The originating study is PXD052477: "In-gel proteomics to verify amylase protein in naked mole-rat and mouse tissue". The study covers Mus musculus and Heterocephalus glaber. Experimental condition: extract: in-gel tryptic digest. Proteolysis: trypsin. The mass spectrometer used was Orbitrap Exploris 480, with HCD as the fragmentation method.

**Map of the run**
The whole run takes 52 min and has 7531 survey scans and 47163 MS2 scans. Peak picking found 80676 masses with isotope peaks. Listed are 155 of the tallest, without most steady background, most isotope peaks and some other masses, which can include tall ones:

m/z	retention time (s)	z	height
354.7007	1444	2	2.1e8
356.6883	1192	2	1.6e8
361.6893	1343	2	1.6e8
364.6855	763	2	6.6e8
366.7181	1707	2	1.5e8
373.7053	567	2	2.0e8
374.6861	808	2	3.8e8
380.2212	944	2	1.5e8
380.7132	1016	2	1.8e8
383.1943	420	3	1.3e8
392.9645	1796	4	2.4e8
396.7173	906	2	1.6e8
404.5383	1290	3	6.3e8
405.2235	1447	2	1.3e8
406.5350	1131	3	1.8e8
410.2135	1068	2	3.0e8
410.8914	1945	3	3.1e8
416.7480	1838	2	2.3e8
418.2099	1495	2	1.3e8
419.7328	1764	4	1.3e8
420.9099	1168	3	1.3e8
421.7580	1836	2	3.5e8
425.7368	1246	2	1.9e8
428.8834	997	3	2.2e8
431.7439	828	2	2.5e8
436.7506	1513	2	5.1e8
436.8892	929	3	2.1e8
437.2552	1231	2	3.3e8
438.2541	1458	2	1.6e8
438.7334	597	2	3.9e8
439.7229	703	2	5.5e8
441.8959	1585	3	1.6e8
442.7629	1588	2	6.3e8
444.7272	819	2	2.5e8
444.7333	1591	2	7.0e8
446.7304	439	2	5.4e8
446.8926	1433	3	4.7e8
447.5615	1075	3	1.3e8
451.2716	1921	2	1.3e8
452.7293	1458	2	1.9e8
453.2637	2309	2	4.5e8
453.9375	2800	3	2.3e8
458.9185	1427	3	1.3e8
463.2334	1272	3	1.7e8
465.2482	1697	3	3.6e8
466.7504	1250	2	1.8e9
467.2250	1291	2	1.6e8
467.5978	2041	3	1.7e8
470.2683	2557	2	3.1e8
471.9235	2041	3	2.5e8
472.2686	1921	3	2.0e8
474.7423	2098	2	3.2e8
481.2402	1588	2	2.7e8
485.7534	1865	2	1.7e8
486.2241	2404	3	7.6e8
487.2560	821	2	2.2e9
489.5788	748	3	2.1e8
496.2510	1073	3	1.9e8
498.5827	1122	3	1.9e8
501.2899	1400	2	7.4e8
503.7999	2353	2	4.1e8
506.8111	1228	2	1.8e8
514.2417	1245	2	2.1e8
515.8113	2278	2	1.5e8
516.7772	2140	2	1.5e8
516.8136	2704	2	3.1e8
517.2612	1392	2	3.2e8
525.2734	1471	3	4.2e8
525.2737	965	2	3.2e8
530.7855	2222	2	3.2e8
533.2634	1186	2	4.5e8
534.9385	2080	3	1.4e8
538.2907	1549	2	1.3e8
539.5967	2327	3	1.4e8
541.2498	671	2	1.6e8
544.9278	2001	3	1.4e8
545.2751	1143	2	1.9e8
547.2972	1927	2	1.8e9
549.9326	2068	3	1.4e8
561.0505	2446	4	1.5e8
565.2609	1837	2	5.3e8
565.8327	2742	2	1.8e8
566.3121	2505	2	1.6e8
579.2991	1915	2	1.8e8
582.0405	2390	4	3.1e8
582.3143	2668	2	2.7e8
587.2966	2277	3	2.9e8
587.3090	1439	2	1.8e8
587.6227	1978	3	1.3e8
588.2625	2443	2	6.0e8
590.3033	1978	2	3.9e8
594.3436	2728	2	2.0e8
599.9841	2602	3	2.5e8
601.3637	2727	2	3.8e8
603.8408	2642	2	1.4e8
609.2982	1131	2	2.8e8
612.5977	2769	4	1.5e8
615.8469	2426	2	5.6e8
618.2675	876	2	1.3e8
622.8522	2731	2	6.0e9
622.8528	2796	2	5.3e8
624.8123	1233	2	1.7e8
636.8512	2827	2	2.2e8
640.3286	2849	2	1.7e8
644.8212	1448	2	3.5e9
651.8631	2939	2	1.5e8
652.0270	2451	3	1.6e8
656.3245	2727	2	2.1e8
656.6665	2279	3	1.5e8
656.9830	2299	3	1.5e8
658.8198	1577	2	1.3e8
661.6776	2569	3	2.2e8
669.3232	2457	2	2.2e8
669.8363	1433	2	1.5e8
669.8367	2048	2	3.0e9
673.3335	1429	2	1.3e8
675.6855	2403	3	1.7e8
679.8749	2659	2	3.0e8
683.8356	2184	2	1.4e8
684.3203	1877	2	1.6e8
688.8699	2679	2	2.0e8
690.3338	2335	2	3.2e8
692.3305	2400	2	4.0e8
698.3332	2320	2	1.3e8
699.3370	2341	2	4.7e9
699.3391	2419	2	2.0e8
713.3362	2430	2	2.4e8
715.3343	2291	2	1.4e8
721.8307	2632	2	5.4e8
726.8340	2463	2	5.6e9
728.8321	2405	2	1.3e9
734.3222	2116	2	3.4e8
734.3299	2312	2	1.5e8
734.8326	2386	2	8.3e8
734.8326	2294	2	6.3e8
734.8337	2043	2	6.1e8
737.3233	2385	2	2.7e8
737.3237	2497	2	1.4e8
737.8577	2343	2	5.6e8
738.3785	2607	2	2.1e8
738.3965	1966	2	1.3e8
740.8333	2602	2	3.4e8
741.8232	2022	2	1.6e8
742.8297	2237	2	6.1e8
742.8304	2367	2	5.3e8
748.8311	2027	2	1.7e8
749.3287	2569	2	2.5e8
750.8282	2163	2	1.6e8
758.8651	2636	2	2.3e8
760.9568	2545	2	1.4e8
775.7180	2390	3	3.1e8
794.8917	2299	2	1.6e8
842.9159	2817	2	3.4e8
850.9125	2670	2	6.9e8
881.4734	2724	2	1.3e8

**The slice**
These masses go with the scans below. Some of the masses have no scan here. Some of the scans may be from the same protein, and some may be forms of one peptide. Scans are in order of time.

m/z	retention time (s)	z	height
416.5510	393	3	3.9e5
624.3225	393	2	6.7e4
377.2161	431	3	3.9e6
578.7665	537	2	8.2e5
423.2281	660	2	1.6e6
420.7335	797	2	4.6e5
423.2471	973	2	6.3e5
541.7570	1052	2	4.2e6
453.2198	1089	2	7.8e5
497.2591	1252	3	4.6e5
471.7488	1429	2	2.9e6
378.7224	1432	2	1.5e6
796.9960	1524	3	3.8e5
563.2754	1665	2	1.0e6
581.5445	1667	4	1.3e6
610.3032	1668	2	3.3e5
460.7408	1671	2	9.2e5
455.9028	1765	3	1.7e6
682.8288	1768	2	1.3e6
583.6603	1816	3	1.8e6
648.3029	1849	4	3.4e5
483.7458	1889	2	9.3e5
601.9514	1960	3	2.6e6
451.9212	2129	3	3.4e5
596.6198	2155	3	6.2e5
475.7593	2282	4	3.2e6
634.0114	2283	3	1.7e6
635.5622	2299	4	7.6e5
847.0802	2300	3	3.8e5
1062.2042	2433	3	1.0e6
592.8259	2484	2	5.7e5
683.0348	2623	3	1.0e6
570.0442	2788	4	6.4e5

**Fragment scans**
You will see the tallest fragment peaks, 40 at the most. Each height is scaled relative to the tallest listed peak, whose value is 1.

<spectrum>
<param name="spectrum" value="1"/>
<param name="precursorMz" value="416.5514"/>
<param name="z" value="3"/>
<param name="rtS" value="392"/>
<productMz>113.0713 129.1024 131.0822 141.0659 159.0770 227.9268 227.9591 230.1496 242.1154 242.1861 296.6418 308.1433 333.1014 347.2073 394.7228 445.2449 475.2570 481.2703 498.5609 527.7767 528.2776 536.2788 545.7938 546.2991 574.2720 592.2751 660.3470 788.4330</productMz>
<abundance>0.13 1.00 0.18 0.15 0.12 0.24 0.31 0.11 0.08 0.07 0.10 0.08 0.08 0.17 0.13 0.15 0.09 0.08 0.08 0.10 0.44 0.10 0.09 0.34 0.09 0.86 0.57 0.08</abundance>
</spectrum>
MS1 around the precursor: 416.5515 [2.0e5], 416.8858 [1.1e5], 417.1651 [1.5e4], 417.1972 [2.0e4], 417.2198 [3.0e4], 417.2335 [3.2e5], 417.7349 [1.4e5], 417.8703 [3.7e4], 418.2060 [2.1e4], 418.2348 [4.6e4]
Candidate: GTEATKNAQATR
Confidence in the match: 99%
Interpreted peaks:
660.3470,y6
546.2991,y5
131.0822,a2
347.2073,y3
141.0659,b2-H2O
445.2449,y8(2+)
394.7228,y7(2+)
159.0770,b2
536.2788,y10-H2O(2+)
475.2570,y4
788.4330,y7

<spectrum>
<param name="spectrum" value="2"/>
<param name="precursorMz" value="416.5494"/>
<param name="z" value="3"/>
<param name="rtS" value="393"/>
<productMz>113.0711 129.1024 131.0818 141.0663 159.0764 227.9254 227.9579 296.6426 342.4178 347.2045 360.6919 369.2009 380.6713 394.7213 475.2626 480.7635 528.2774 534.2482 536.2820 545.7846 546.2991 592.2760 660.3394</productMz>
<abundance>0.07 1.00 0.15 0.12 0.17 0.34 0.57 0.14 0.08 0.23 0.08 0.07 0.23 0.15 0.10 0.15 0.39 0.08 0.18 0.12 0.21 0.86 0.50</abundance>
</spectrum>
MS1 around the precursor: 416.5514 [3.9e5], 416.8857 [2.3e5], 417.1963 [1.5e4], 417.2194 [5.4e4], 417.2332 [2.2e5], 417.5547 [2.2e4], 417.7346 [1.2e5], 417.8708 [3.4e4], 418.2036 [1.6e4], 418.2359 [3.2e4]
Same precursor as scan 1 and at about the same time. Recurring here: scan 1's b2, y3, y4, y5, y6 and y7(2+).
Candidate: GTEATKNAQATR
Confidence in the match: 99%
Interpreted peaks:
660.3394,y6
347.2045,y3
546.2991,y5
536.2820,y10-H2O(2+)
159.0764,b2
480.7635,y9(2+)
394.7213,y7(2+)
131.0818,a2
141.0663,b2-H2O
475.2626,y4

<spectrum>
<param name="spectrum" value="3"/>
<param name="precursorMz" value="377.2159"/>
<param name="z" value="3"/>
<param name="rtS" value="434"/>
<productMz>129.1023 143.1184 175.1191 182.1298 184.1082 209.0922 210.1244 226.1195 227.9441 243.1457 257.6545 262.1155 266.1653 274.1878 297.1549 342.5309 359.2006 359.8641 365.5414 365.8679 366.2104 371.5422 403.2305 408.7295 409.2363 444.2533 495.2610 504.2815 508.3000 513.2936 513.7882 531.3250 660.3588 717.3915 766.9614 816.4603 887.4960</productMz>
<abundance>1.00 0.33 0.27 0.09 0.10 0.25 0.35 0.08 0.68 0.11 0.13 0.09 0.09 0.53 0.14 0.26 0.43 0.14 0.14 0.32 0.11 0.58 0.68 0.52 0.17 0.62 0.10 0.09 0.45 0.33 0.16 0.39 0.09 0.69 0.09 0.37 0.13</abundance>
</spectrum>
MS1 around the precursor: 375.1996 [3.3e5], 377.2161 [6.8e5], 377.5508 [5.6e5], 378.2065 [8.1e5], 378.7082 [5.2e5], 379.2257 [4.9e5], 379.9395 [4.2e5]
Candidate: NKAVGEKEVR
Confidence in the match: 99%
Interpreted peaks:
717.3915,y6
403.2305,y3
444.2533,y8(2+)
371.5422,precursor-NH3(3+)
274.1878,y2
408.7295,y7(2+)
508.3000,y9(2+)
359.2006,y6(2+)
531.3250,y4
816.4603,y7
175.1191,y1
297.1549,b3-NH3
887.4960,y8
257.6545,y4-NH3(2+)
243.1457,b2
266.1653,y4(2+)
226.1195,b2-NH3

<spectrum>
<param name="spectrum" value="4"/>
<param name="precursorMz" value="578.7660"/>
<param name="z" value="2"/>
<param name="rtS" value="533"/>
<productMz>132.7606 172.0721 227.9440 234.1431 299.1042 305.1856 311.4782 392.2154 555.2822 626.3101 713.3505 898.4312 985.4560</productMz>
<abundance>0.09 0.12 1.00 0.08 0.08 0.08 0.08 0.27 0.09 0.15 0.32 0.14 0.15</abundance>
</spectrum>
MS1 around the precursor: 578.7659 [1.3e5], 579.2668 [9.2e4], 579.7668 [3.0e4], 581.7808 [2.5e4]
Candidate: GNSGQSAYSASK
Confidence in the match: 99%
Interpreted peaks:
713.3505,y7
392.2154,y4
626.3101,y6
985.4560,y10
898.4312,y9
172.0721,b2
555.2822,y5
305.1856,y3
234.1431,y2
299.1042,b4-NH3

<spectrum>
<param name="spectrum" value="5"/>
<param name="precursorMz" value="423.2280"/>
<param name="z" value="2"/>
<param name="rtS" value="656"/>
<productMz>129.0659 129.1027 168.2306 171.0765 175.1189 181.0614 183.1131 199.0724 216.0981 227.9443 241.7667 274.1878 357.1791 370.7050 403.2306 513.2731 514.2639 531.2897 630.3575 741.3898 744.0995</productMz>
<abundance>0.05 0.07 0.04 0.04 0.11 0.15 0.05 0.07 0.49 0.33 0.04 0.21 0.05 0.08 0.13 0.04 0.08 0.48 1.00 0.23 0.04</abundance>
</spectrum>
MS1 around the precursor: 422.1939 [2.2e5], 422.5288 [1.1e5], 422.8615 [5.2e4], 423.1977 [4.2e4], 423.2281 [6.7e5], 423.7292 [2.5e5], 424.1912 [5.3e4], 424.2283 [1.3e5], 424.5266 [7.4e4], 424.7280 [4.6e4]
Candidate: SQVQEVR
Confidence in the match: 90%
Interpreted peaks:
630.3575,y5
216.0981,b2
531.2897,y4
741.3898,y6-NH3
274.1878,y2
403.2306,y3
175.1189,y1
370.7050,y6-H2O(2+)
514.2639,y4-NH3
199.0724,b2-NH3
357.1791,internal VQE
513.2731,y4-H2O

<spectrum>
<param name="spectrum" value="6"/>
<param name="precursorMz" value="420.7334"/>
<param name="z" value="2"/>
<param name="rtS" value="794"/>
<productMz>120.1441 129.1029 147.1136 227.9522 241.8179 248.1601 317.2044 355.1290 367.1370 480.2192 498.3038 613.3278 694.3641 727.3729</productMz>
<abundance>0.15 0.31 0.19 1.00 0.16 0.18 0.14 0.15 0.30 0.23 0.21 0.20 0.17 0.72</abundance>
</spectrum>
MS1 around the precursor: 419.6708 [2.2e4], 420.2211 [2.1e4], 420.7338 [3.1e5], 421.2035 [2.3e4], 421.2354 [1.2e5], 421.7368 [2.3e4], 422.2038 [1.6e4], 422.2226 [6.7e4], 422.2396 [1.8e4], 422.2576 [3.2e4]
Candidate: LNDHLTK
Confidence in the match: 99%
Interpreted peaks:
727.3729,y6
129.1029,y1-H2O
367.1370,internal NDH
480.2192,b4
498.3038,y4
613.3278,y5
147.1136,y1
248.1601,y2

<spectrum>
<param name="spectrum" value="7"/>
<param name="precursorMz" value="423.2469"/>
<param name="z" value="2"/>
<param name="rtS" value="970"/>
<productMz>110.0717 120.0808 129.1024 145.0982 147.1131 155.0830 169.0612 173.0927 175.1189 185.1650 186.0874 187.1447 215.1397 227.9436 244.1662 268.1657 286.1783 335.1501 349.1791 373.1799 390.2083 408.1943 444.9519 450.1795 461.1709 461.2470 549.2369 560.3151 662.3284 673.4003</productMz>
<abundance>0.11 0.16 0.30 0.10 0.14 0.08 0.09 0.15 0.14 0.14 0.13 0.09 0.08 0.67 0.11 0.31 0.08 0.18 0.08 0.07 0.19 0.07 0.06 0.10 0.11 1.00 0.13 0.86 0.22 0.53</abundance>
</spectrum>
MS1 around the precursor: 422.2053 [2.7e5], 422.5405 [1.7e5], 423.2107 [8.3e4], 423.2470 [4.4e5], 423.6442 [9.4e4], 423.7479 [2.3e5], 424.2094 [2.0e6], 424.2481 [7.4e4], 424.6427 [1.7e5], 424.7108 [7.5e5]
Candidate: ATLVASQR
Confidence in the match: 99%
Interpreted peaks:
461.2470,y4
560.3151,y5
673.4003,y6
268.1657,b3-H2O
390.2083,y3
173.0927,b2
175.1189,y1
145.0982,a2
187.1447,internal TL-CO
286.1783,b3
215.1397,internal TL
155.0830,b2-H2O
373.1799,y3-NH3

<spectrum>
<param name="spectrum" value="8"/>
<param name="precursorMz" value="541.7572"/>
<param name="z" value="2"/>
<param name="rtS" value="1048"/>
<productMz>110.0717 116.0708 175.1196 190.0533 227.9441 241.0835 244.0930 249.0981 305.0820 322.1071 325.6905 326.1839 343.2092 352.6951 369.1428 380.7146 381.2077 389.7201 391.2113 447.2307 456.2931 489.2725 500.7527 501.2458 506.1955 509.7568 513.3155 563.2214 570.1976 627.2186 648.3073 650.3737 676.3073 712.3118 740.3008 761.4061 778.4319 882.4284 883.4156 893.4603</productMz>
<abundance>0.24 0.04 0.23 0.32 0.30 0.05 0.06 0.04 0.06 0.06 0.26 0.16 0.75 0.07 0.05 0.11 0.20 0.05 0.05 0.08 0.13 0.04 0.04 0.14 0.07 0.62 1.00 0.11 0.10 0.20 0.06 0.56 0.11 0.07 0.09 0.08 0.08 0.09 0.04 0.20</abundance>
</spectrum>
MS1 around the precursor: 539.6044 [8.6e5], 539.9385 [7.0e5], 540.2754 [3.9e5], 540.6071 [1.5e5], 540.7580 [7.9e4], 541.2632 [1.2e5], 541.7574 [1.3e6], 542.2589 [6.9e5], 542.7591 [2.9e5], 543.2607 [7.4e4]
Candidate: [Acetyl]-M[Oxidation]DQHGIPAR
Confidence in the match: 99%
Interpreted peaks:
513.3155,y5
343.2092,y3
509.7568,precursor-CH4SO(2+)
650.3737,y6
190.0533,b1
325.6905,y6(2+)
110.0717,Imm-H
175.1196,y1
893.4603,y8
381.2077,y7-NH3(2+)
627.2186,b5
326.1839,y3-NH3
456.2931,y4
563.2214,b5-CH4SO
676.3073,b6-CH4SO
570.1976,b4
740.3008,b6
778.4319,y7
761.4061,y7-NH3
447.2307,y8(2+)
712.3118,a6
244.0930,internal DQ
305.0820,b2
369.1428,b3-CH4SO
241.0835,b2-CH4SO
389.7201,y7(2+)

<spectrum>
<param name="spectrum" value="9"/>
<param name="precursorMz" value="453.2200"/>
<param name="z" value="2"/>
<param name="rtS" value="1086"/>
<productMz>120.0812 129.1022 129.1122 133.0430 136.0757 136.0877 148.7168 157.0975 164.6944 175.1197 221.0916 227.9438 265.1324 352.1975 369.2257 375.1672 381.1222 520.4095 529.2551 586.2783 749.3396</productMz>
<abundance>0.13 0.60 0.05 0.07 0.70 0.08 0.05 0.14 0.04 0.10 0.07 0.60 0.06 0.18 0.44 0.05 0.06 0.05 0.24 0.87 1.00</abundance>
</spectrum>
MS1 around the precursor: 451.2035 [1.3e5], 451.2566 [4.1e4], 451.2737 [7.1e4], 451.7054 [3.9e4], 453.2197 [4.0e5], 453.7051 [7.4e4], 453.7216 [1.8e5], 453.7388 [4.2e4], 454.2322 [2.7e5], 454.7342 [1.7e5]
Candidate: GVYGC[Carbamidomethyl]PPR
Confidence in the match: 99%
Interpreted peaks:
749.3396,y6
586.2783,y5
136.0757,Imm-Y
129.1022,a2
369.2257,y3
529.2551,y4
352.1975,y3-NH3
157.0975,b2
175.1197,y1
221.0916,internal YG
133.0430,Imm-C(cam)
381.1222,internal YGC[Carbamidomethyl]
265.1324,y4(2+)
129.1122,Imm-R

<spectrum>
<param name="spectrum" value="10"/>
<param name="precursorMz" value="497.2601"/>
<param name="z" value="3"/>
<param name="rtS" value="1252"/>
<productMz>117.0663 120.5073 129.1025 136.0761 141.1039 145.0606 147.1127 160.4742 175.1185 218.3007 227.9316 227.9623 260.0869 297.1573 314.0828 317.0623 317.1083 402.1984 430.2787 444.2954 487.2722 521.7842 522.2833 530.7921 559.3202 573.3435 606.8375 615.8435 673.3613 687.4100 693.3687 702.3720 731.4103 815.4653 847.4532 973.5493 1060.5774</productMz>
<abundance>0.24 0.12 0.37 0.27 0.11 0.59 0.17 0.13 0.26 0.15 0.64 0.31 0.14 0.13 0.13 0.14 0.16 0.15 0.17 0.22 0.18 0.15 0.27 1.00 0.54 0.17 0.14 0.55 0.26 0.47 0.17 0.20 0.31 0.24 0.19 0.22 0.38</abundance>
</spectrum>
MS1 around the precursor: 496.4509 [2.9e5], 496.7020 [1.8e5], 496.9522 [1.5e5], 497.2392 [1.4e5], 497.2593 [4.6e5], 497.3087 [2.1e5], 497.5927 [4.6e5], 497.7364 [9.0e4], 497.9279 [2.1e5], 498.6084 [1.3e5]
Candidate: SGDGLSGTQKEAALR
Confidence in the match: 99%
Interpreted peaks:
530.7921,y10(2+)
145.0606,b2
615.8435,y12(2+)
559.3202,y5
687.4100,y6
1060.5774,y10
522.2833,y10-NH3(2+)
673.3613,y13(2+)
175.1185,y1
117.0663,a2
815.4653,y7
973.5493,y9
487.2722,y9(2+)
430.2787,y4
317.1083,b4
521.7842,y10-H2O(2+)
260.0869,b3
606.8375,y12-H2O(2+)

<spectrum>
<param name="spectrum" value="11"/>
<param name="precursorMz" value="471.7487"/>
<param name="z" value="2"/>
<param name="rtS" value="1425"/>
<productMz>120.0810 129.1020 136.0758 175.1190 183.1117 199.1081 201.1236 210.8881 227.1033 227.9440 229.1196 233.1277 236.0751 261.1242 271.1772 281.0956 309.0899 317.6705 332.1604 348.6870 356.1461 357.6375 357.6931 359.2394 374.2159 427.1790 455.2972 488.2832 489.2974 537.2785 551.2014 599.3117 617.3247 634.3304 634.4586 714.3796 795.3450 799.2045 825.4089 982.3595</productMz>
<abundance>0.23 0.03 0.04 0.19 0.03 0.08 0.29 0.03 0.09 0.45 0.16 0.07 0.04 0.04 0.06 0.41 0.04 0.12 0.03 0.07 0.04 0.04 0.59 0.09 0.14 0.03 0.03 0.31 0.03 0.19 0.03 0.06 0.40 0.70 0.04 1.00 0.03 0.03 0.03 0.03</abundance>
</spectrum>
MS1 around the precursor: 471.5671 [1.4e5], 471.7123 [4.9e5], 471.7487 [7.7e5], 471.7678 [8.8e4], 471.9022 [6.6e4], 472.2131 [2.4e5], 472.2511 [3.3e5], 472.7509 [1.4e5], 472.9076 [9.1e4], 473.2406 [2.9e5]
Candidate: VEPEEALR
Confidence in the match: 99%
Interpreted peaks:
714.3796,y6
357.6931,y6(2+)
617.3247,y5
488.2832,y4
201.1236,a2
175.1190,y1
229.1196,b2
359.2394,y3
227.1033,internal EP
199.1081,internal EP-CO
348.6870,y6-H2O(2+)
599.3117,y5-H2O
271.1772,y2-NH3
356.1461,internal EPE
825.4089,y7-H2O

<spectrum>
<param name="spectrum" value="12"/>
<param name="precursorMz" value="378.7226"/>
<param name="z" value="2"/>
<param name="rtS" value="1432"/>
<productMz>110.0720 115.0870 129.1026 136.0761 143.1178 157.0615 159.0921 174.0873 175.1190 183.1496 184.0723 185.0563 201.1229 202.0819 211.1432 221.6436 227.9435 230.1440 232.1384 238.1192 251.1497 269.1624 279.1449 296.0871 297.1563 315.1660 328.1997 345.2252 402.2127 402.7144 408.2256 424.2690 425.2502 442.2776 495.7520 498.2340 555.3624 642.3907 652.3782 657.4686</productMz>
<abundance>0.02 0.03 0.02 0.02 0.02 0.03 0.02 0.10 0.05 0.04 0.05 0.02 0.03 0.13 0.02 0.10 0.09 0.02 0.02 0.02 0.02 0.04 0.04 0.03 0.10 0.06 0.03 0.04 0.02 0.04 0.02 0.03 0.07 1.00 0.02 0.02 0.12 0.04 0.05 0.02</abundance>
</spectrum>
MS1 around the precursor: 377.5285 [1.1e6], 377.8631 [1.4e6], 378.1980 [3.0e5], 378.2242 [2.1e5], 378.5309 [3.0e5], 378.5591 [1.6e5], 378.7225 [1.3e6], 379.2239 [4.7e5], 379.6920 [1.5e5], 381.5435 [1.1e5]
Candidate: NSIPLGR
Confidence in the match: 99%
Interpreted peaks:
442.2776,y4
202.0819,b2
555.3624,y5
221.6436,y4(2+)
174.0873,a2
297.1563,b3-H2O
425.2502,y4-NH3
315.1660,b3
184.0723,b2-H2O
175.1190,y1
345.2252,y3
642.3907,y6
183.1496,internal IP-CO
424.2690,y4-H2O
328.1997,y3-NH3
201.1229,internal SI
211.1432,internal IP
185.0563,b2-NH3
232.1384,y2

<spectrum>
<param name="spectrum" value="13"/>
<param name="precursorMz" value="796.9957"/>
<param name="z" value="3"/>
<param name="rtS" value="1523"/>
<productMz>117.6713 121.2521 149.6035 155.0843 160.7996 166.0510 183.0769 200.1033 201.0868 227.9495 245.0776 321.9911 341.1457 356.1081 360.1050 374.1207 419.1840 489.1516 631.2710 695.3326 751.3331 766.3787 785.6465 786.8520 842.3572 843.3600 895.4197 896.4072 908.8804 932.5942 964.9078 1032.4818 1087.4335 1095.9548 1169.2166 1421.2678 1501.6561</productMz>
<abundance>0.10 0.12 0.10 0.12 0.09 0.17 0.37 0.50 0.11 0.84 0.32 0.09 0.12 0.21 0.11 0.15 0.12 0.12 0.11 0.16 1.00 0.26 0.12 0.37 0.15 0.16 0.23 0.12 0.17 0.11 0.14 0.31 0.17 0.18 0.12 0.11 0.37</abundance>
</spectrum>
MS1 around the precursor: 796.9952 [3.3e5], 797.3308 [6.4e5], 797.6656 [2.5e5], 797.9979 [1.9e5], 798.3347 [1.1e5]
Candidate: AQEDEDEAPDQEHEAYLRED
Confidence in the match: 90%
Interpreted peaks:
751.3331,y12(2+)
200.1033,b2
1501.6561,y12
183.0769,b2-NH3
786.8520,y13(2+)
245.0776,y2-H2O
1032.4818,y8
766.3787,y6
895.4197,y7
356.1081,internal EDE-H2O
908.8804,y15(2+)
695.3326,y5
374.1207,internal EDE
842.3572,y14-H2O(2+)
964.9078,y16-NH3(2+)
419.1840,y3
341.1457,internal PDQ
360.1050,internal DED
201.0868,internal EA

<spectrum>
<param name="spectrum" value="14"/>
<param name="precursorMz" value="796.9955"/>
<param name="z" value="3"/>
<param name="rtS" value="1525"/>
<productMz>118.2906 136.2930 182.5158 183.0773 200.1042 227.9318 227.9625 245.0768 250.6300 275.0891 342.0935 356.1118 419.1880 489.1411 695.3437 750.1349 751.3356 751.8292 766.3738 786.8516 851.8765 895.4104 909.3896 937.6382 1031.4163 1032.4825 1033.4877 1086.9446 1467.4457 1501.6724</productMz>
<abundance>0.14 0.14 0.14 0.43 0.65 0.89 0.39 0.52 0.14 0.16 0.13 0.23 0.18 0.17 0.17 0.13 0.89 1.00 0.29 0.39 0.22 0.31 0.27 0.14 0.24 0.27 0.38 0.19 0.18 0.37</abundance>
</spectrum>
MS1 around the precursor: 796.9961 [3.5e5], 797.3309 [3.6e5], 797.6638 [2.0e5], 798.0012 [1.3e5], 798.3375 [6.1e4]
Same precursor as scan 13 and at about the same time. Recurring here: scan 13's y3, y5, y6, y7, y8, y12, y12(2+) and y13(2+).
Candidate: AQEDEDEAPDQEHEAYLRED
Confidence in the match: 90%
Interpreted peaks:
751.3356,y12(2+)
200.1042,b2
245.0768,y2-H2O
183.0773,b2-NH3
786.8516,y13(2+)
1501.6724,y12
895.4104,y7
766.3738,y6
1032.4825,y8
1086.9446,y18-NH3(2+)
419.1880,y3
695.3437,y5

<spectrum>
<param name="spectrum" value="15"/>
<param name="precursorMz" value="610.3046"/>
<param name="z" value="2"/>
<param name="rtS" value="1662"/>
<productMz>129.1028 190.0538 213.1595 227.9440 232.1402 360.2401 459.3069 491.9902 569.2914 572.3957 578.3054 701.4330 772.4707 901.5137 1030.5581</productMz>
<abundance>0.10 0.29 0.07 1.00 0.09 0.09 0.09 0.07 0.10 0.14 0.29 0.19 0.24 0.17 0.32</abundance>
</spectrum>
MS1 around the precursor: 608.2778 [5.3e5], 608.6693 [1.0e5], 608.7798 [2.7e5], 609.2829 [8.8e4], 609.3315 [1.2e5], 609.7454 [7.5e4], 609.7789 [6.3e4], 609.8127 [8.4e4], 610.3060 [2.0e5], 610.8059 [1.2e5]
Candidate: [Acetyl]-M[Oxidation]EEAELVKGR
Confidence in the match: 99%
Interpreted peaks:
1030.5581,y9
190.0538,b1
578.3054,precursor-CH4SO(2+)
772.4707,y7
701.4330,y6
901.5137,y8
572.3957,y5
360.2401,y3
232.1402,y2
459.3069,y4
213.1595,internal LV

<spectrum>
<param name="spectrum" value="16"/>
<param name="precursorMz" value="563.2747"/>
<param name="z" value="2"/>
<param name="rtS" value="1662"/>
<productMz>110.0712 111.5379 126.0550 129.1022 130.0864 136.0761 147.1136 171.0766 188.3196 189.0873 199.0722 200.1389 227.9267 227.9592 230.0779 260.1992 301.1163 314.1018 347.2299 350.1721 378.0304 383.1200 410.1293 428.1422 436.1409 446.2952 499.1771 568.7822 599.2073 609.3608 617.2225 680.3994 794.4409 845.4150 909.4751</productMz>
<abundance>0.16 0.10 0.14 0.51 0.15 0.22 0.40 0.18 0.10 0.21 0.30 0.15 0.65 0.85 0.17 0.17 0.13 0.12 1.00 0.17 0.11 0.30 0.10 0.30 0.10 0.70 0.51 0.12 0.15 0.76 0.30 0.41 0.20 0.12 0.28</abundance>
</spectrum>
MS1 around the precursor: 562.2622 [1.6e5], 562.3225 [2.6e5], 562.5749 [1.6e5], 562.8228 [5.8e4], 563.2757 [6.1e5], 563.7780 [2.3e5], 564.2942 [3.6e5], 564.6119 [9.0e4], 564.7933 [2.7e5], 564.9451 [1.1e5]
Candidate: ESDNAYVSLK
Confidence in the match: 99%
Interpreted peaks:
347.2299,y3
609.3608,y5
446.2952,y4
129.1022,y1-H2O
499.1771,b5-H2O
680.3994,y6
147.1136,y1
199.0722,b2-H2O
428.1422,b4-H2O
909.4751,y8
136.0761,Imm-Y
189.0873,a2
794.4409,y7
260.1992,y2
230.0779,internal DN
350.1721,internal YVS
130.0864,y1-NH3
301.1163,internal DNA
314.1018,b3-H2O

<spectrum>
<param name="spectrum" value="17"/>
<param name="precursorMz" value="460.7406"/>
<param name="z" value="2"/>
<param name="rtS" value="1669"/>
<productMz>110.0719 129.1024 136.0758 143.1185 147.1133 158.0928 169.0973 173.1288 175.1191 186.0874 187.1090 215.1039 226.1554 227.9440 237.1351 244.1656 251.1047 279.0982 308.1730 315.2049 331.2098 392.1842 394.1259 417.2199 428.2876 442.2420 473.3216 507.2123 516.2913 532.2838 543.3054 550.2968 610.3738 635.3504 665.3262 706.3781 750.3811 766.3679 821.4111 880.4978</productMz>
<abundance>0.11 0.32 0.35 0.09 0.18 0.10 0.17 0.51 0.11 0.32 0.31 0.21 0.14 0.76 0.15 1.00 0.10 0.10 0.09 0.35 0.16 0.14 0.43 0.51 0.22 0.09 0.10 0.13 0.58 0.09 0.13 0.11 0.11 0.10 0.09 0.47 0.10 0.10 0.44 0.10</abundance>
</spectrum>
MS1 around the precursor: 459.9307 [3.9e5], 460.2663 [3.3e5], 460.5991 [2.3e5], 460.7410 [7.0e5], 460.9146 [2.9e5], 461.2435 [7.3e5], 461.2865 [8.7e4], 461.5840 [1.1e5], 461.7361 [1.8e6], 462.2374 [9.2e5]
Candidate: VDYDIAPK
Confidence in the match: 99%
Interpreted peaks:
244.1656,y2
706.3781,y6
821.4111,y7
394.1259,internal DYD
315.2049,y3
136.0758,Imm-Y
129.1024,y1-H2O
187.1090,a2
428.2876,y4
215.1039,b2
147.1133,y1
392.1842,internal YDI
226.1554,y2-H2O
507.2123,internal DYDI
543.3054,y5

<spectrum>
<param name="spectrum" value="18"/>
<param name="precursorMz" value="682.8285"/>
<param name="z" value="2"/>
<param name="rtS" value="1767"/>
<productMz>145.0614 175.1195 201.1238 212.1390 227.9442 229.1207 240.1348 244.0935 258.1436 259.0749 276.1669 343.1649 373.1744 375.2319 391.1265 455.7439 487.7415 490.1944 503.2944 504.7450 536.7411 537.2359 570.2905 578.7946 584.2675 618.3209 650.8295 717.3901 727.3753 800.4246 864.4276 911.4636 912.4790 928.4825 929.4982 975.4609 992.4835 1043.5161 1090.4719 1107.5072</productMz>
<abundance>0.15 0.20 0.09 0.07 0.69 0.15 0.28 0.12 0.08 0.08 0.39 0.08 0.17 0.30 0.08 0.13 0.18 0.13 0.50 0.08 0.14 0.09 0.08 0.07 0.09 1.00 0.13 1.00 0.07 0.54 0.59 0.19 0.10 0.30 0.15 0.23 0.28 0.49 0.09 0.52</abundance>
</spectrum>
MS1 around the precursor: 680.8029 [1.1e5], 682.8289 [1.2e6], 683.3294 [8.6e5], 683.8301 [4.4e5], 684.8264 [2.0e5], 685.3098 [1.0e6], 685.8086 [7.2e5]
Candidate: GSLDQM[Oxidation]VDQVTR
Confidence in the match: 99%
Interpreted peaks:
618.3209,y5
717.3901,y6
864.4276,y7
800.4246,y7-CH4SO
1107.5072,y9
503.2944,y4
1043.5161,y9-CH4SO
276.1669,y2
928.4825,y8-CH4SO
375.2319,y3
992.4835,y8
240.1348,b3-H2O
975.4609,y8-NH3
175.1195,y1
487.7415,y8-H2O(2+)
373.1744,b4
229.1207,internal LD
145.0614,b2
650.8295,precursor-CH4SO(2+)
490.1944,internal DQM[Oxidation]V
244.0935,internal DQ
1090.4719,y9-NH3
584.2675,b6-CH4SO
201.1238,internal SL
258.1436,b3
391.1265,internal DQM[Oxidation]

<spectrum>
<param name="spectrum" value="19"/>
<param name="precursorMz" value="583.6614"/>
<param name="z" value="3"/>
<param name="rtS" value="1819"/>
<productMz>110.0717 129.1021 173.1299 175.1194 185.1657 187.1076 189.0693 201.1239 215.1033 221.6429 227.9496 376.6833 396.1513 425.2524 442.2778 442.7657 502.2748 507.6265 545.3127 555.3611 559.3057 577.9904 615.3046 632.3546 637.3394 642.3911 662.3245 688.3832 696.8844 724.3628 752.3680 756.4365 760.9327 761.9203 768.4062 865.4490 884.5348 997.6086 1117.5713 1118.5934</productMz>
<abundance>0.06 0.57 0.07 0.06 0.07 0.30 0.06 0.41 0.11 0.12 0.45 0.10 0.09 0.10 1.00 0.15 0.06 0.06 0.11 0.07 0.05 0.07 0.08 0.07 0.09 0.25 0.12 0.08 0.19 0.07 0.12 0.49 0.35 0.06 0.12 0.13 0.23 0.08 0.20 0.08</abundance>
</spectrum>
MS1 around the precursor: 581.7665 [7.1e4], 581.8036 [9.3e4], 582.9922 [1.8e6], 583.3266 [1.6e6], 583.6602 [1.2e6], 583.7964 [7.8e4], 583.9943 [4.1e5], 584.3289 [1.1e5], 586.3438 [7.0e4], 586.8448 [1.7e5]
Compared with scan 12, this peptide measures about 992.53 Da heavier. Shared peaks include that scan's y1, y4, y4(2+), y5 and y6.
Candidate: DLKEEHLKNSIPLGR
Confidence in the match: 99%
Interpreted peaks:
442.2778,y4
756.4365,y7
201.1239,a2
760.9327,y13(2+)
642.3911,y6
884.5348,y8
696.8844,y12(2+)
442.7657,y8(2+)
865.4490,b7
221.6429,y4(2+)
752.3680,b6
425.2524,y4-NH3
376.6833,b6(2+)
396.1513,internal EEH
615.3046,b5
997.6086,y9
632.3546,y11(2+)
555.3611,y5
724.3628,a6
577.9904,precursor-NH3(3+)
175.1194,y1
110.0717,Imm-H
507.6265,y13(3+)

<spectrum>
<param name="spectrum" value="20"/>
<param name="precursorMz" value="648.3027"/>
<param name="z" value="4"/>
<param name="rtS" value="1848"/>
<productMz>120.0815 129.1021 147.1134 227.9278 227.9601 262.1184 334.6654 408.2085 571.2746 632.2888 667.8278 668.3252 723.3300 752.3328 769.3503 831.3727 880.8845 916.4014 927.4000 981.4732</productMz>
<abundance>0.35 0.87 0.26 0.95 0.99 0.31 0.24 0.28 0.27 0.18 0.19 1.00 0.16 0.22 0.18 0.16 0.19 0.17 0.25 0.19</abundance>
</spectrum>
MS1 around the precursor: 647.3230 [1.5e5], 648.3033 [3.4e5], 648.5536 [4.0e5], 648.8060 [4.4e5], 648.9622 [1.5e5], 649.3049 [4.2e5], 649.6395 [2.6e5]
Candidate: KFNFSLEDM[Oxidation]QHSKGQEPYSSSK
Confidence in the match: 90%
Interpreted peaks:
668.3252,y6
129.1021,y1-H2O
120.0815,Imm-F
262.1184,internal FN
408.2085,y4
571.2746,y5
147.1134,y1
927.4000,y16(2+)
334.6654,y6(2+)
981.4732,b8
667.8278,y12(2+)
723.3300,y13-NH3(2+)

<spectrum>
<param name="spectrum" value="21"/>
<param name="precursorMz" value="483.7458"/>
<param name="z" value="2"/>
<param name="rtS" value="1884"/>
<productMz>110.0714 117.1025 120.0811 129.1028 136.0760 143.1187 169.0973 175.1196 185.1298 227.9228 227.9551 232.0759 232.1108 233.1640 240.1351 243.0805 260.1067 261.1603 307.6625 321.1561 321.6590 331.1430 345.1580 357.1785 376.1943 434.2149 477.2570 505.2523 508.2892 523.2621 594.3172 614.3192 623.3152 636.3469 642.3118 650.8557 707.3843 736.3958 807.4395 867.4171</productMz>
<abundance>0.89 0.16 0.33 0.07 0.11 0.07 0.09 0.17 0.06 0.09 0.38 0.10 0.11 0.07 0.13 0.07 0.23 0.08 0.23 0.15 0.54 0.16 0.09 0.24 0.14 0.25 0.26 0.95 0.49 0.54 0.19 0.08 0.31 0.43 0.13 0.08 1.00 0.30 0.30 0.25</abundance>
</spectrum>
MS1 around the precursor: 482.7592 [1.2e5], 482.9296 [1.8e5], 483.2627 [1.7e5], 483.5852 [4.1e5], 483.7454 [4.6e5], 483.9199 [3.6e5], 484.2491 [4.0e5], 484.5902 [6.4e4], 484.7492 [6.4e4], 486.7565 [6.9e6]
Candidate: VC[Carbamidomethyl]AIFGGSR
Confidence in the match: 99%
Interpreted peaks:
707.3843,y7
505.2523,y5-H2O
523.2621,y5
636.3469,y6
120.0811,Imm-F
434.2149,y8(2+)
867.4171,y8
260.1067,b2
175.1196,y1
331.1430,b3
376.1943,y4
232.1108,a2
232.0759,internal C[Carbamidomethyl]A
345.1580,internal C[Carbamidomethyl]AI
261.1603,internal IF
233.1640,internal IF-CO
185.1298,internal AI
Probable co-eluting peptide: RNYAHALDGLYR, 3+, precursor 483.59. Ions: y4 508.2892, y5 623.3152, b5 642.3118, y6 736.3958, y7 807.4395

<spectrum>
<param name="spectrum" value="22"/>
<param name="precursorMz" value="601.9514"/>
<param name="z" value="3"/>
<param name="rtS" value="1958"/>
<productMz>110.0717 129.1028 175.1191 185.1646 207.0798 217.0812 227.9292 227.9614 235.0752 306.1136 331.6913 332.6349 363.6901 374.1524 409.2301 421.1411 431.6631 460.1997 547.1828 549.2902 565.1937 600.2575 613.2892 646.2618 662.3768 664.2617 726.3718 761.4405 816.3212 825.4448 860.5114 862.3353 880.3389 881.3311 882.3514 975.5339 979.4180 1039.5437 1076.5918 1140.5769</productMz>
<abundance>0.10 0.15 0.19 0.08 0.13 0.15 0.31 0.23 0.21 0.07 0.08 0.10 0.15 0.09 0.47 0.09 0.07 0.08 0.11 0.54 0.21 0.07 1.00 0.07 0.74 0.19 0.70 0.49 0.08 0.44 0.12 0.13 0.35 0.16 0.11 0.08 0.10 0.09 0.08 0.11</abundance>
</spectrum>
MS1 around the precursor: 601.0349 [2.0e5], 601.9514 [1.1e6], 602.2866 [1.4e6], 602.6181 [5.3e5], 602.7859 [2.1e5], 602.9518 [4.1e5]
Candidate: M[Oxidation]SADSGVTDVVIGM[Oxidation]PHR
Confidence in the match: 99%
Interpreted peaks:
613.2892,y5
662.3768,y6-CH4SO
726.3718,y6
549.2902,y5-CH4SO
761.4405,y7-CH4SO
409.2301,y3
825.4448,y7
880.3389,b9
235.0752,b2
565.1937,b6
664.2617,b7
175.1191,y1
217.0812,internal TD
363.6901,y6(2+)
207.0798,a2
862.3353,b9-H2O
860.5114,y8-CH4SO
1140.5769,y10
547.1828,b6-H2O
110.0717,Imm-H
979.4180,b10
421.1411,b4
1039.5437,y9
1076.5918,y10-CH4SO
975.5339,y9-CH4SO
331.6913,y6-CH4SO(2+)
646.2618,b7-H2O
306.1136,b3

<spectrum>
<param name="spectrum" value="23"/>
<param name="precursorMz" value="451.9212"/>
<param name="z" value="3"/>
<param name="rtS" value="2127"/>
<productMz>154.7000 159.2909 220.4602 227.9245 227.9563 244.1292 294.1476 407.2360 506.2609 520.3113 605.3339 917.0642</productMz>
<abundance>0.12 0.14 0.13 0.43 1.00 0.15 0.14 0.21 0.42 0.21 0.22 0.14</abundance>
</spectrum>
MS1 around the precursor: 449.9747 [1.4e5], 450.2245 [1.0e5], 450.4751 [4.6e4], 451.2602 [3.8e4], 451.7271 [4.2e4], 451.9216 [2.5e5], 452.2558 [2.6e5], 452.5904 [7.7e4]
Candidate: KDYVVTQIIM[Oxidation]K
Confidence in the match: 99%
Interpreted peaks:
506.2609,b4
605.3339,b5
520.3113,y4
407.2360,y3
244.1292,b2
294.1476,y2

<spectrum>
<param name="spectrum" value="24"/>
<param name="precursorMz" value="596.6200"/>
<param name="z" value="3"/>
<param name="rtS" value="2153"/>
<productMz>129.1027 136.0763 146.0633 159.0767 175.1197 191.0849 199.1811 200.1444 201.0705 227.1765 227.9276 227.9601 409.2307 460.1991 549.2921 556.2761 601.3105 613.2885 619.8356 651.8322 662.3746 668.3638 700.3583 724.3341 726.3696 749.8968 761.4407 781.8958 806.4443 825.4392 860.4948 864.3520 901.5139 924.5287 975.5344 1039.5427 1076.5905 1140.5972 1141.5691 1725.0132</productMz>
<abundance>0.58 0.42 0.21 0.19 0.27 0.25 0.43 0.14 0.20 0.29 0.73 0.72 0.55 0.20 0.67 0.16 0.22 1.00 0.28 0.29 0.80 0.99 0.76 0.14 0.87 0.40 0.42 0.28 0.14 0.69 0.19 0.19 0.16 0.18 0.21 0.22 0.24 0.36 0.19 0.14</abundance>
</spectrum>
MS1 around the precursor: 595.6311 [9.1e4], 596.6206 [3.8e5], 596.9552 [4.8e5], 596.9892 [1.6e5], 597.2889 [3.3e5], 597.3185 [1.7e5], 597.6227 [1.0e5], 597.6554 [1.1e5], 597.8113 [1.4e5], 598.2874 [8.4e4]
Against scan 22, this peptide measures about 15.99 Da lighter. The peaks in common include that scan's y1, y3, y5, y6, y7, y9 and y10. Shifted by that mass: that scan's b9 to 864.3520.
Candidate: MSADSGVTDVVIGM[Oxidation]PHR
Confidence in the match: 99%
Interpreted peaks:
613.2885,y5
726.3696,y6
662.3746,y6-CH4SO
825.4392,y7
549.2921,y5-CH4SO
409.2307,y3
761.4407,y7-CH4SO
1140.5972,y10
175.1197,y1
191.0849,a2
1076.5905,y10-CH4SO
1039.5427,y9
201.0705,b2-H2O
864.3520,b9
556.2761,y4

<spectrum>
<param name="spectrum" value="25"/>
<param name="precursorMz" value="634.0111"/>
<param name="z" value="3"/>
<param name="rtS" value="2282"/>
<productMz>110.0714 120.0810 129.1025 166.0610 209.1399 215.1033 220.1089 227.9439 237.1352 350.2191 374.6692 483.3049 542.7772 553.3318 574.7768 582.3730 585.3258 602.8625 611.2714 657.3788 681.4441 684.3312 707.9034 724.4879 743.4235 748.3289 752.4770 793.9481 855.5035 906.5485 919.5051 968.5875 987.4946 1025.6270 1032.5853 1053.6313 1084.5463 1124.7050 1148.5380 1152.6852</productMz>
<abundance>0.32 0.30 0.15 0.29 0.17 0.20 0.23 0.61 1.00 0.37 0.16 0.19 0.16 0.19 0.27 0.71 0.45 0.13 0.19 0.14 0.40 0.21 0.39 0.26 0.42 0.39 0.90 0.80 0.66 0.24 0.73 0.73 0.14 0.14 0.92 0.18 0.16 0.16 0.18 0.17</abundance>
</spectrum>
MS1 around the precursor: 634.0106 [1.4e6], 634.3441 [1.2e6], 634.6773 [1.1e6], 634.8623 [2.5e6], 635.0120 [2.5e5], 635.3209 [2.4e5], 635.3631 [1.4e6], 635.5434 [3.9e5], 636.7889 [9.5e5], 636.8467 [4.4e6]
Candidate: IRVNVVAPGFVHTDM[Oxidation]TK
Confidence in the match: 99%
Interpreted peaks:
752.4770,b7
582.3730,b5
681.4441,b6
748.3289,y6
110.0714,Imm-H
120.0810,Imm-F
574.7768,y10(2+)
724.4879,a7
906.5485,b9
684.3312,y6-CH4SO
611.2714,y5
483.3049,b4
1148.5380,y10
1053.6313,b10
1152.6852,b11
1084.5463,y10-CH4SO
374.6692,y6(2+)
542.7772,y10-CH4SO(2+)
129.1025,y1-H2O
987.4946,y9-CH4SO
1025.6270,a10

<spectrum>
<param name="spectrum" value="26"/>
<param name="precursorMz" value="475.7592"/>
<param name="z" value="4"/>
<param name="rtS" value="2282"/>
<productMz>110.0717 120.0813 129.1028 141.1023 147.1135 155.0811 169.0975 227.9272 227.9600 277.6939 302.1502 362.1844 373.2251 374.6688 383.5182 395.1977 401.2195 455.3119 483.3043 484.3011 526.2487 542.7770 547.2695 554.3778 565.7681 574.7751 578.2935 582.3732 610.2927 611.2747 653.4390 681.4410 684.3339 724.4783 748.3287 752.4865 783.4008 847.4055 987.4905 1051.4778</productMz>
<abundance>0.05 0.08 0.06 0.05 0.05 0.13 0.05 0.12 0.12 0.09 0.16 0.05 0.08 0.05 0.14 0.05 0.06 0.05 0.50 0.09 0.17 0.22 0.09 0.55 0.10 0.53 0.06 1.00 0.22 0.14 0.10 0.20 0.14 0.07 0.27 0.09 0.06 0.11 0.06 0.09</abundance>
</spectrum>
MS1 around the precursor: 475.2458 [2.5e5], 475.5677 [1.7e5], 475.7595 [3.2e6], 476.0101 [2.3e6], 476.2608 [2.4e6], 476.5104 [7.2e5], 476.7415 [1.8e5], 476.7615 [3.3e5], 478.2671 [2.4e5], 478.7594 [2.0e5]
Same neutral mass as scan 25, in a different charge state and at about the same time. The peaks in common include that scan's b4, b5, b6, b7, y5, y6, y6(2+) and y10(2+).
Candidate: IRVNVVAPGFVHTDM[Oxidation]TK
Confidence in the match: 99%
Interpreted peaks:
582.3732,b5
554.3778,a5
574.7751,y10(2+)
483.3043,b4
748.3287,y6
610.2927,y11(2+)
542.7770,y10-CH4SO(2+)
681.4410,b6
526.2487,y9(2+)
302.1502,internal PGF
611.2747,y5
684.3339,y6-CH4SO
383.5182,y10(3+)
155.0811,internal PG
847.4055,y7
565.7681,y10-H2O(2+)
1051.4778,y9
547.2695,y5-CH4SO
752.4865,b7
120.0813,Imm-F
401.2195,internal PGFV
129.1028,y1-H2O
578.2935,y11-CH4SO(2+)
987.4905,y9-CH4SO
783.4008,y7-CH4SO
110.0717,Imm-H
169.0975,internal AP
374.6688,y6(2+)
395.1977,y3
141.1023,internal AP-CO
147.1135,y1
455.3119,a4

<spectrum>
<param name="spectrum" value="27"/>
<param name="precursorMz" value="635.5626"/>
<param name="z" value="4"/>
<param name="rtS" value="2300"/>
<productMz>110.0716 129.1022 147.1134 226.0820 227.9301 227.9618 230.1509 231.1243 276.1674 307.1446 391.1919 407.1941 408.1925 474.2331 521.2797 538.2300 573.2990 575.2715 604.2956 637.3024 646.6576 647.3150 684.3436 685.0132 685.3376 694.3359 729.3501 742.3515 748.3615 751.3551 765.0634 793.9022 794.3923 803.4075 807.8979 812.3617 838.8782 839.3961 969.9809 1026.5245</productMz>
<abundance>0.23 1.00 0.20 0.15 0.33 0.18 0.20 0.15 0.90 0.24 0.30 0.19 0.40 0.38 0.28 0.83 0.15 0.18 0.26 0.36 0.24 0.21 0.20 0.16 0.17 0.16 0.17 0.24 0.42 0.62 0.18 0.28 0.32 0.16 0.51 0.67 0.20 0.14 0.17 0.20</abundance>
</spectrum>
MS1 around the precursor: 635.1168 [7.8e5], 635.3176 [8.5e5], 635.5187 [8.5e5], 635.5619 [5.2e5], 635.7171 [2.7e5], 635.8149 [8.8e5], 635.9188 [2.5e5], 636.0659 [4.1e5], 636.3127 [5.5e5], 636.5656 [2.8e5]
Candidate: TKTEDM[Oxidation]VSQLHTNLLGSM[Oxidation]LTC[Carbamidomethyl]K
Confidence in the match: 90%
Interpreted peaks:
129.1022,y1-H2O
812.3617,y7
751.3551,b13(2+)
807.8979,b14(2+)
408.1925,y3
521.2797,y4
307.1446,y2
742.3515,b13-H2O(2+)
110.0716,Imm-H
147.1134,y1
230.1509,b2
575.2715,b5
694.3359,b12(2+)

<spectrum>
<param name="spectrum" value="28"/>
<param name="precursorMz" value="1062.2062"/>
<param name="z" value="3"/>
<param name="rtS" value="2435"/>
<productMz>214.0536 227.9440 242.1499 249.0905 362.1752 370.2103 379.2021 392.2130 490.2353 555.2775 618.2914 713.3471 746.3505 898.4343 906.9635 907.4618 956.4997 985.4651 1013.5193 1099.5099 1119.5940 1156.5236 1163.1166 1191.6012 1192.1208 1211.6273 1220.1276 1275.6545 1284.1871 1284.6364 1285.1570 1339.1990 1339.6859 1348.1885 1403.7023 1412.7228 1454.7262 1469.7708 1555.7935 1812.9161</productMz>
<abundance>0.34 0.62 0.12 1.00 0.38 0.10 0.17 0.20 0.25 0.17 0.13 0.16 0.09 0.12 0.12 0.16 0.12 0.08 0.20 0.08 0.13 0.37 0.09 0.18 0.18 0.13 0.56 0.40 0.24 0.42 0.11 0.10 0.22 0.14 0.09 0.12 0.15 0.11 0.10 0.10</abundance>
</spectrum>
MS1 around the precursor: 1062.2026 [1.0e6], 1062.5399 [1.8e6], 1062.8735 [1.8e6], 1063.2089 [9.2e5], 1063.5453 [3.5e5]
Relative to scan 4, the neutral mass is about 2028.08 Da heavier. Recurring here: that scan's y4, y5, y7, y9 and y10.
Candidate: TM[Oxidation]IQQQGGSIVNVGSITGLKGNSGQSAYSASK
Confidence in the match: 99%
Interpreted peaks:
249.0905,b2
1220.1276,y26(2+)
1284.6364,y13
1275.6545,y27-NH3(2+)
362.1752,b3
1156.5236,y12
490.2353,b4
1339.6859,y28-NH3(2+)
392.2130,y4
1013.5193,y21(2+)
1191.6012,y25(2+)
555.2775,y5
907.4618,y19(2+)+i
713.3471,y7
1454.7262,y15
1348.1885,y28(2+)
1119.5940,y23(2+)
618.2914,b5
1211.6273,y26-NH3(2+)
906.9635,y19(2+)
956.4997,y20(2+)
242.1499,internal IQ
898.4343,y9
1555.7935,y16
1339.1990,y28-H2O(2+)
1812.9161,y19
370.2103,internal IQQ
746.3505,b6
1403.7023,y29-NH3(2+)
1163.1166,y24(2+)
985.4651,y10
1099.5099,y11

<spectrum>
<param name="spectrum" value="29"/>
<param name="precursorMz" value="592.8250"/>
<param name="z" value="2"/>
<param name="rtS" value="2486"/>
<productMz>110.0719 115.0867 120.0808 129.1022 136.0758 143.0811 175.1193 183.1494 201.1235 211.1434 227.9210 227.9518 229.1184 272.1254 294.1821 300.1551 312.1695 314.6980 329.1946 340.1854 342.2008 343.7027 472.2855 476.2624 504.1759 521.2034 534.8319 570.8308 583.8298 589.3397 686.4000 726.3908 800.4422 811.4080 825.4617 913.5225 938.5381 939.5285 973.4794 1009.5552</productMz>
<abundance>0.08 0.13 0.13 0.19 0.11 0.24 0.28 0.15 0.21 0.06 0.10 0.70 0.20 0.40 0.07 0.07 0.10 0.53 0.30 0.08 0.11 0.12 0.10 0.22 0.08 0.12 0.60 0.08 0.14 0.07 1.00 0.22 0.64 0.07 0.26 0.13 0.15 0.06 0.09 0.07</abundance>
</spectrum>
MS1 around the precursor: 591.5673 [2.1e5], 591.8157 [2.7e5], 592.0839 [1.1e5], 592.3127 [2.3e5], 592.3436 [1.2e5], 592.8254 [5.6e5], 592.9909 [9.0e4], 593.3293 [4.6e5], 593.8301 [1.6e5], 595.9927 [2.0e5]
Candidate: AAEINPLFPGR
Confidence in the match: 99%
Interpreted peaks:
686.4000,y6
800.4422,y7
272.1254,b3
329.1946,y3
175.1193,y1
143.0811,b2
476.2624,y4
183.1494,internal PL-CO
583.8298,precursor-H2O(2+)
115.0867,a2
120.0808,Imm-F
913.5225,y8
343.7027,y6(2+)
312.1695,y3-NH3
589.3397,y5
211.1434,internal PL

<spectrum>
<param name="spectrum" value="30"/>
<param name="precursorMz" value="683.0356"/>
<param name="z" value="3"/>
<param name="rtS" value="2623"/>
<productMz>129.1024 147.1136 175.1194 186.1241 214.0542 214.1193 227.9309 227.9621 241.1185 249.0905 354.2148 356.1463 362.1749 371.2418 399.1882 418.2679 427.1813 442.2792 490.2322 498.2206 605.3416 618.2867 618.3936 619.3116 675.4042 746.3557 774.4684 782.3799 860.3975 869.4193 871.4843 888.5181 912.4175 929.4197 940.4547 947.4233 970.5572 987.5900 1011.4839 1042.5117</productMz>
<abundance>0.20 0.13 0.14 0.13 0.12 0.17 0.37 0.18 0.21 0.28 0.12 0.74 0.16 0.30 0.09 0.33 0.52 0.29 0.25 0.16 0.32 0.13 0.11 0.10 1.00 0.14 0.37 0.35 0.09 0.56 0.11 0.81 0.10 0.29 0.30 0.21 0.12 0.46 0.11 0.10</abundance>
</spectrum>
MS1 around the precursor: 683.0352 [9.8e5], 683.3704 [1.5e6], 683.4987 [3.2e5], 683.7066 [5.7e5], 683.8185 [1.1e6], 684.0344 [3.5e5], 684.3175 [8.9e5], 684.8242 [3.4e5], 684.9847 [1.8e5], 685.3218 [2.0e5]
Against scan 28, this peptide measures about 1137.51 Da lighter. Recurring here: that scan's b2, b3, b4, b5 and b6. Moved by the same mass: scan 28's y19 to 675.4042 (y7 here).
Candidate: TM[Oxidation]IQQQGGSIVNVGSITGLK
Confidence in the match: 99%
Interpreted peaks:
675.4042,y7
888.5181,y9
987.5900,y10
774.4684,y8
418.2679,y4
929.4197,b9-H2O
249.0905,b2
490.2322,b4
947.4233,b9
129.1024,y1-H2O
214.1193,internal VN
362.1749,b3
746.3557,b6
147.1136,y1
618.2867,b5
186.1241,internal VN-CO
970.5572,y10-NH3
618.3936,y6
871.4843,y9-NH3
1042.5117,b10-H2O
860.3975,b8

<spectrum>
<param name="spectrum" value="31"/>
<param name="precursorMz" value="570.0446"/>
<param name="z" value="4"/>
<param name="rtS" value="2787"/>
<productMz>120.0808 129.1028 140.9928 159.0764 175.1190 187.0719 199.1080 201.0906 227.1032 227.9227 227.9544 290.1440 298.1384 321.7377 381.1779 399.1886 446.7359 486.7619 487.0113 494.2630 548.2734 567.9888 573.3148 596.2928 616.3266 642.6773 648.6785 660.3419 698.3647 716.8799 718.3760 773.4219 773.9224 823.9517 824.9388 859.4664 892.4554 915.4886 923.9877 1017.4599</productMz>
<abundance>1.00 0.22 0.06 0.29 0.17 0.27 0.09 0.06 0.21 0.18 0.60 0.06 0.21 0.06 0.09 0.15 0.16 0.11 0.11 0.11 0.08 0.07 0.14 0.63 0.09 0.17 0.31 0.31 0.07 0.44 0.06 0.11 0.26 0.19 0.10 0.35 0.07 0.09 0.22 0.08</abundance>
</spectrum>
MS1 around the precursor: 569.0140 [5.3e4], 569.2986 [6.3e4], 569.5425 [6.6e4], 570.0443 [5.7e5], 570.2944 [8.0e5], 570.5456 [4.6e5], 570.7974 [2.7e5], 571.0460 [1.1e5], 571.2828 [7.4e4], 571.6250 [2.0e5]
Candidate: DAFPEATIIKPSDIFGREDR
Confidence in the match: 99%
Interpreted peaks:
120.0808,Imm-F
596.2928,y10(2+)
716.8799,y12(2+)
859.4664,y15(2+)
660.3419,y11(2+)
648.6785,y17(3+)
159.0764,a2
187.0719,b2
923.9877,y16(2+)
227.1032,internal PE
298.1384,internal PEA
823.9517,y14(2+)
175.1190,y1
446.7359,y7(2+)
399.1886,internal PEAT
573.3148,y15(3+)
486.7619,y17(4+)
487.0113,y17(4+)+i
773.4219,y13(2+)
199.1080,internal PE-CO
616.3266,y16(3+)
892.4554,y7
201.0906,y3-H2O(2+)
290.1440,y2

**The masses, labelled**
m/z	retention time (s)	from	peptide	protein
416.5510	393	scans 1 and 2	GTEATKNAQATR	AFMID
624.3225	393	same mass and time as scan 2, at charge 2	GTEATKNAQATR	AFMID
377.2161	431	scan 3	NKAVGEKEVR	Ndufa9
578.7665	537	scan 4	GNSGQSAYSASK	Cbr4
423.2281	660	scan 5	SQVQEVR	Diablo
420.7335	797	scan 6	LNDHLTK	DHTKD1
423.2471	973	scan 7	ATLVASQR	Hsd17b7
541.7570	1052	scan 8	[Acetyl]-M[Oxidation]DQHGIPAR	AFMID
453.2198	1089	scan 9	GVYGC[Carbamidomethyl]PPR	DHTKD1
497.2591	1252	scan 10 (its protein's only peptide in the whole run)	SGDGLSGTQKEAALR	A1cf (rests on one peptide)
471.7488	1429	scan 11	VEPEEALR	AFMID
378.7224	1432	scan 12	NSIPLGR	Cbr4
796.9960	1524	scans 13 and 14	AQEDEDEAPDQEHEAYLRED	Diablo
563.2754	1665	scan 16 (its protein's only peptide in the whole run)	ESDNAYVSLK	CRP (rests on one peptide)
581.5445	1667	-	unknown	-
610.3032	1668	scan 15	[Acetyl]-M[Oxidation]EEAELVKGR	PALMD
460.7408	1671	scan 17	VDYDIAPK	AFMID
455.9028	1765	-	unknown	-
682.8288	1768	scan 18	GSLDQM[Oxidation]VDQVTR	AFMID
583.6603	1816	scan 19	DLKEEHLKNSIPLGR	Cbr4
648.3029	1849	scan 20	KFNFSLEDM[Oxidation]QHSKGQEPYSSSK	Hsd17b7
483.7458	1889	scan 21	VC[Carbamidomethyl]AIFGGSR	Cbr4
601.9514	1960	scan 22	M[Oxidation]SADSGVTDVVIGM[Oxidation]PHR	DHTKD1
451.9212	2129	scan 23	KDYVVTQIIM[Oxidation]K	AFMID
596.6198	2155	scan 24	MSADSGVTDVVIGM[Oxidation]PHR	DHTKD1
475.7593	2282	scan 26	IRVNVVAPGFVHTDM[Oxidation]TK	Cbr4
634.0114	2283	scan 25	IRVNVVAPGFVHTDM[Oxidation]TK	Cbr4
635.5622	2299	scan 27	TKTEDM[Oxidation]VSQLHTNLLGSM[Oxidation]LTC[Carbamidomethyl]K	Cbr4
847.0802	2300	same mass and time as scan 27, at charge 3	TKTEDM[Oxidation]VSQLHTNLLGSM[Oxidation]LTC[Carbamidomethyl]K	Cbr4
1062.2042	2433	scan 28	TM[Oxidation]IQQQGGSIVNVGSITGLKGNSGQSAYSASK	Cbr4
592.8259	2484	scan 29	AAEINPLFPGR	DHTKD1
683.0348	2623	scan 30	TM[Oxidation]IQQQGGSIVNVGSITGLK	Cbr4
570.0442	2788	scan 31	DAFPEATIIKPSDIFGREDR	Ndufa9

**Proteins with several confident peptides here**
- Scans 1, 2, 8, 11, 17, 18 and 23: 6 peptides of Kynurenine formamidase isoform 1 (AFMID, A0A0P6JUS0, Heterocephalus glaber). These scans cover residues 1-9, 41-48, 54-65, 129-148 and 296-306 of its 312 residues.
- Scans 3 and 31: 2 peptides of NADH dehydrogenase [ubiquinone] 1 alpha subcomplex subunit 9, mitochondrial (Ndufa9, A0AAX6QAS0, Heterocephalus glaber). These scans cover residues 183-212 of its 403 residues.
- Scans 4, 12, 19, 21, 25, 26, 27, 28 and 30: 8 peptides of 3-ketoacyl-[acyl-carrier-protein] reductase beta subunit (Cbr4, A0AAX6TKT3, Heterocephalus glaber). These scans cover residues 4-12, 128-149, 154-185 and 204-235 of its 270 residues.
- Scans 5, 13 and 14: 2 peptides of Diablo IAP-binding mitochondrial protein (Diablo, A0AAX6SY41, Heterocephalus glaber). These scans cover residues 292-298 and 320-339 of its 339 residues.
- Scans 6, 9, 22, 24 and 29: 4 peptides of 2-oxoadipate dehydrogenase complex component E1 (DHTKD1, A0A0P6IZX2, Heterocephalus glaber). These scans cover residues 30-37, 73-83, 211-227 and 491-497 of its 922 residues.
- Scans 7 and 20: 2 peptides of 3-keto-steroid reductase/17-beta-hydroxysteroid dehydrogenase 7 (Hsd17b7, A0AAX6Q2J4, Heterocephalus glaber). These scans cover residues 46-53 and 176-197 of its 335 residues.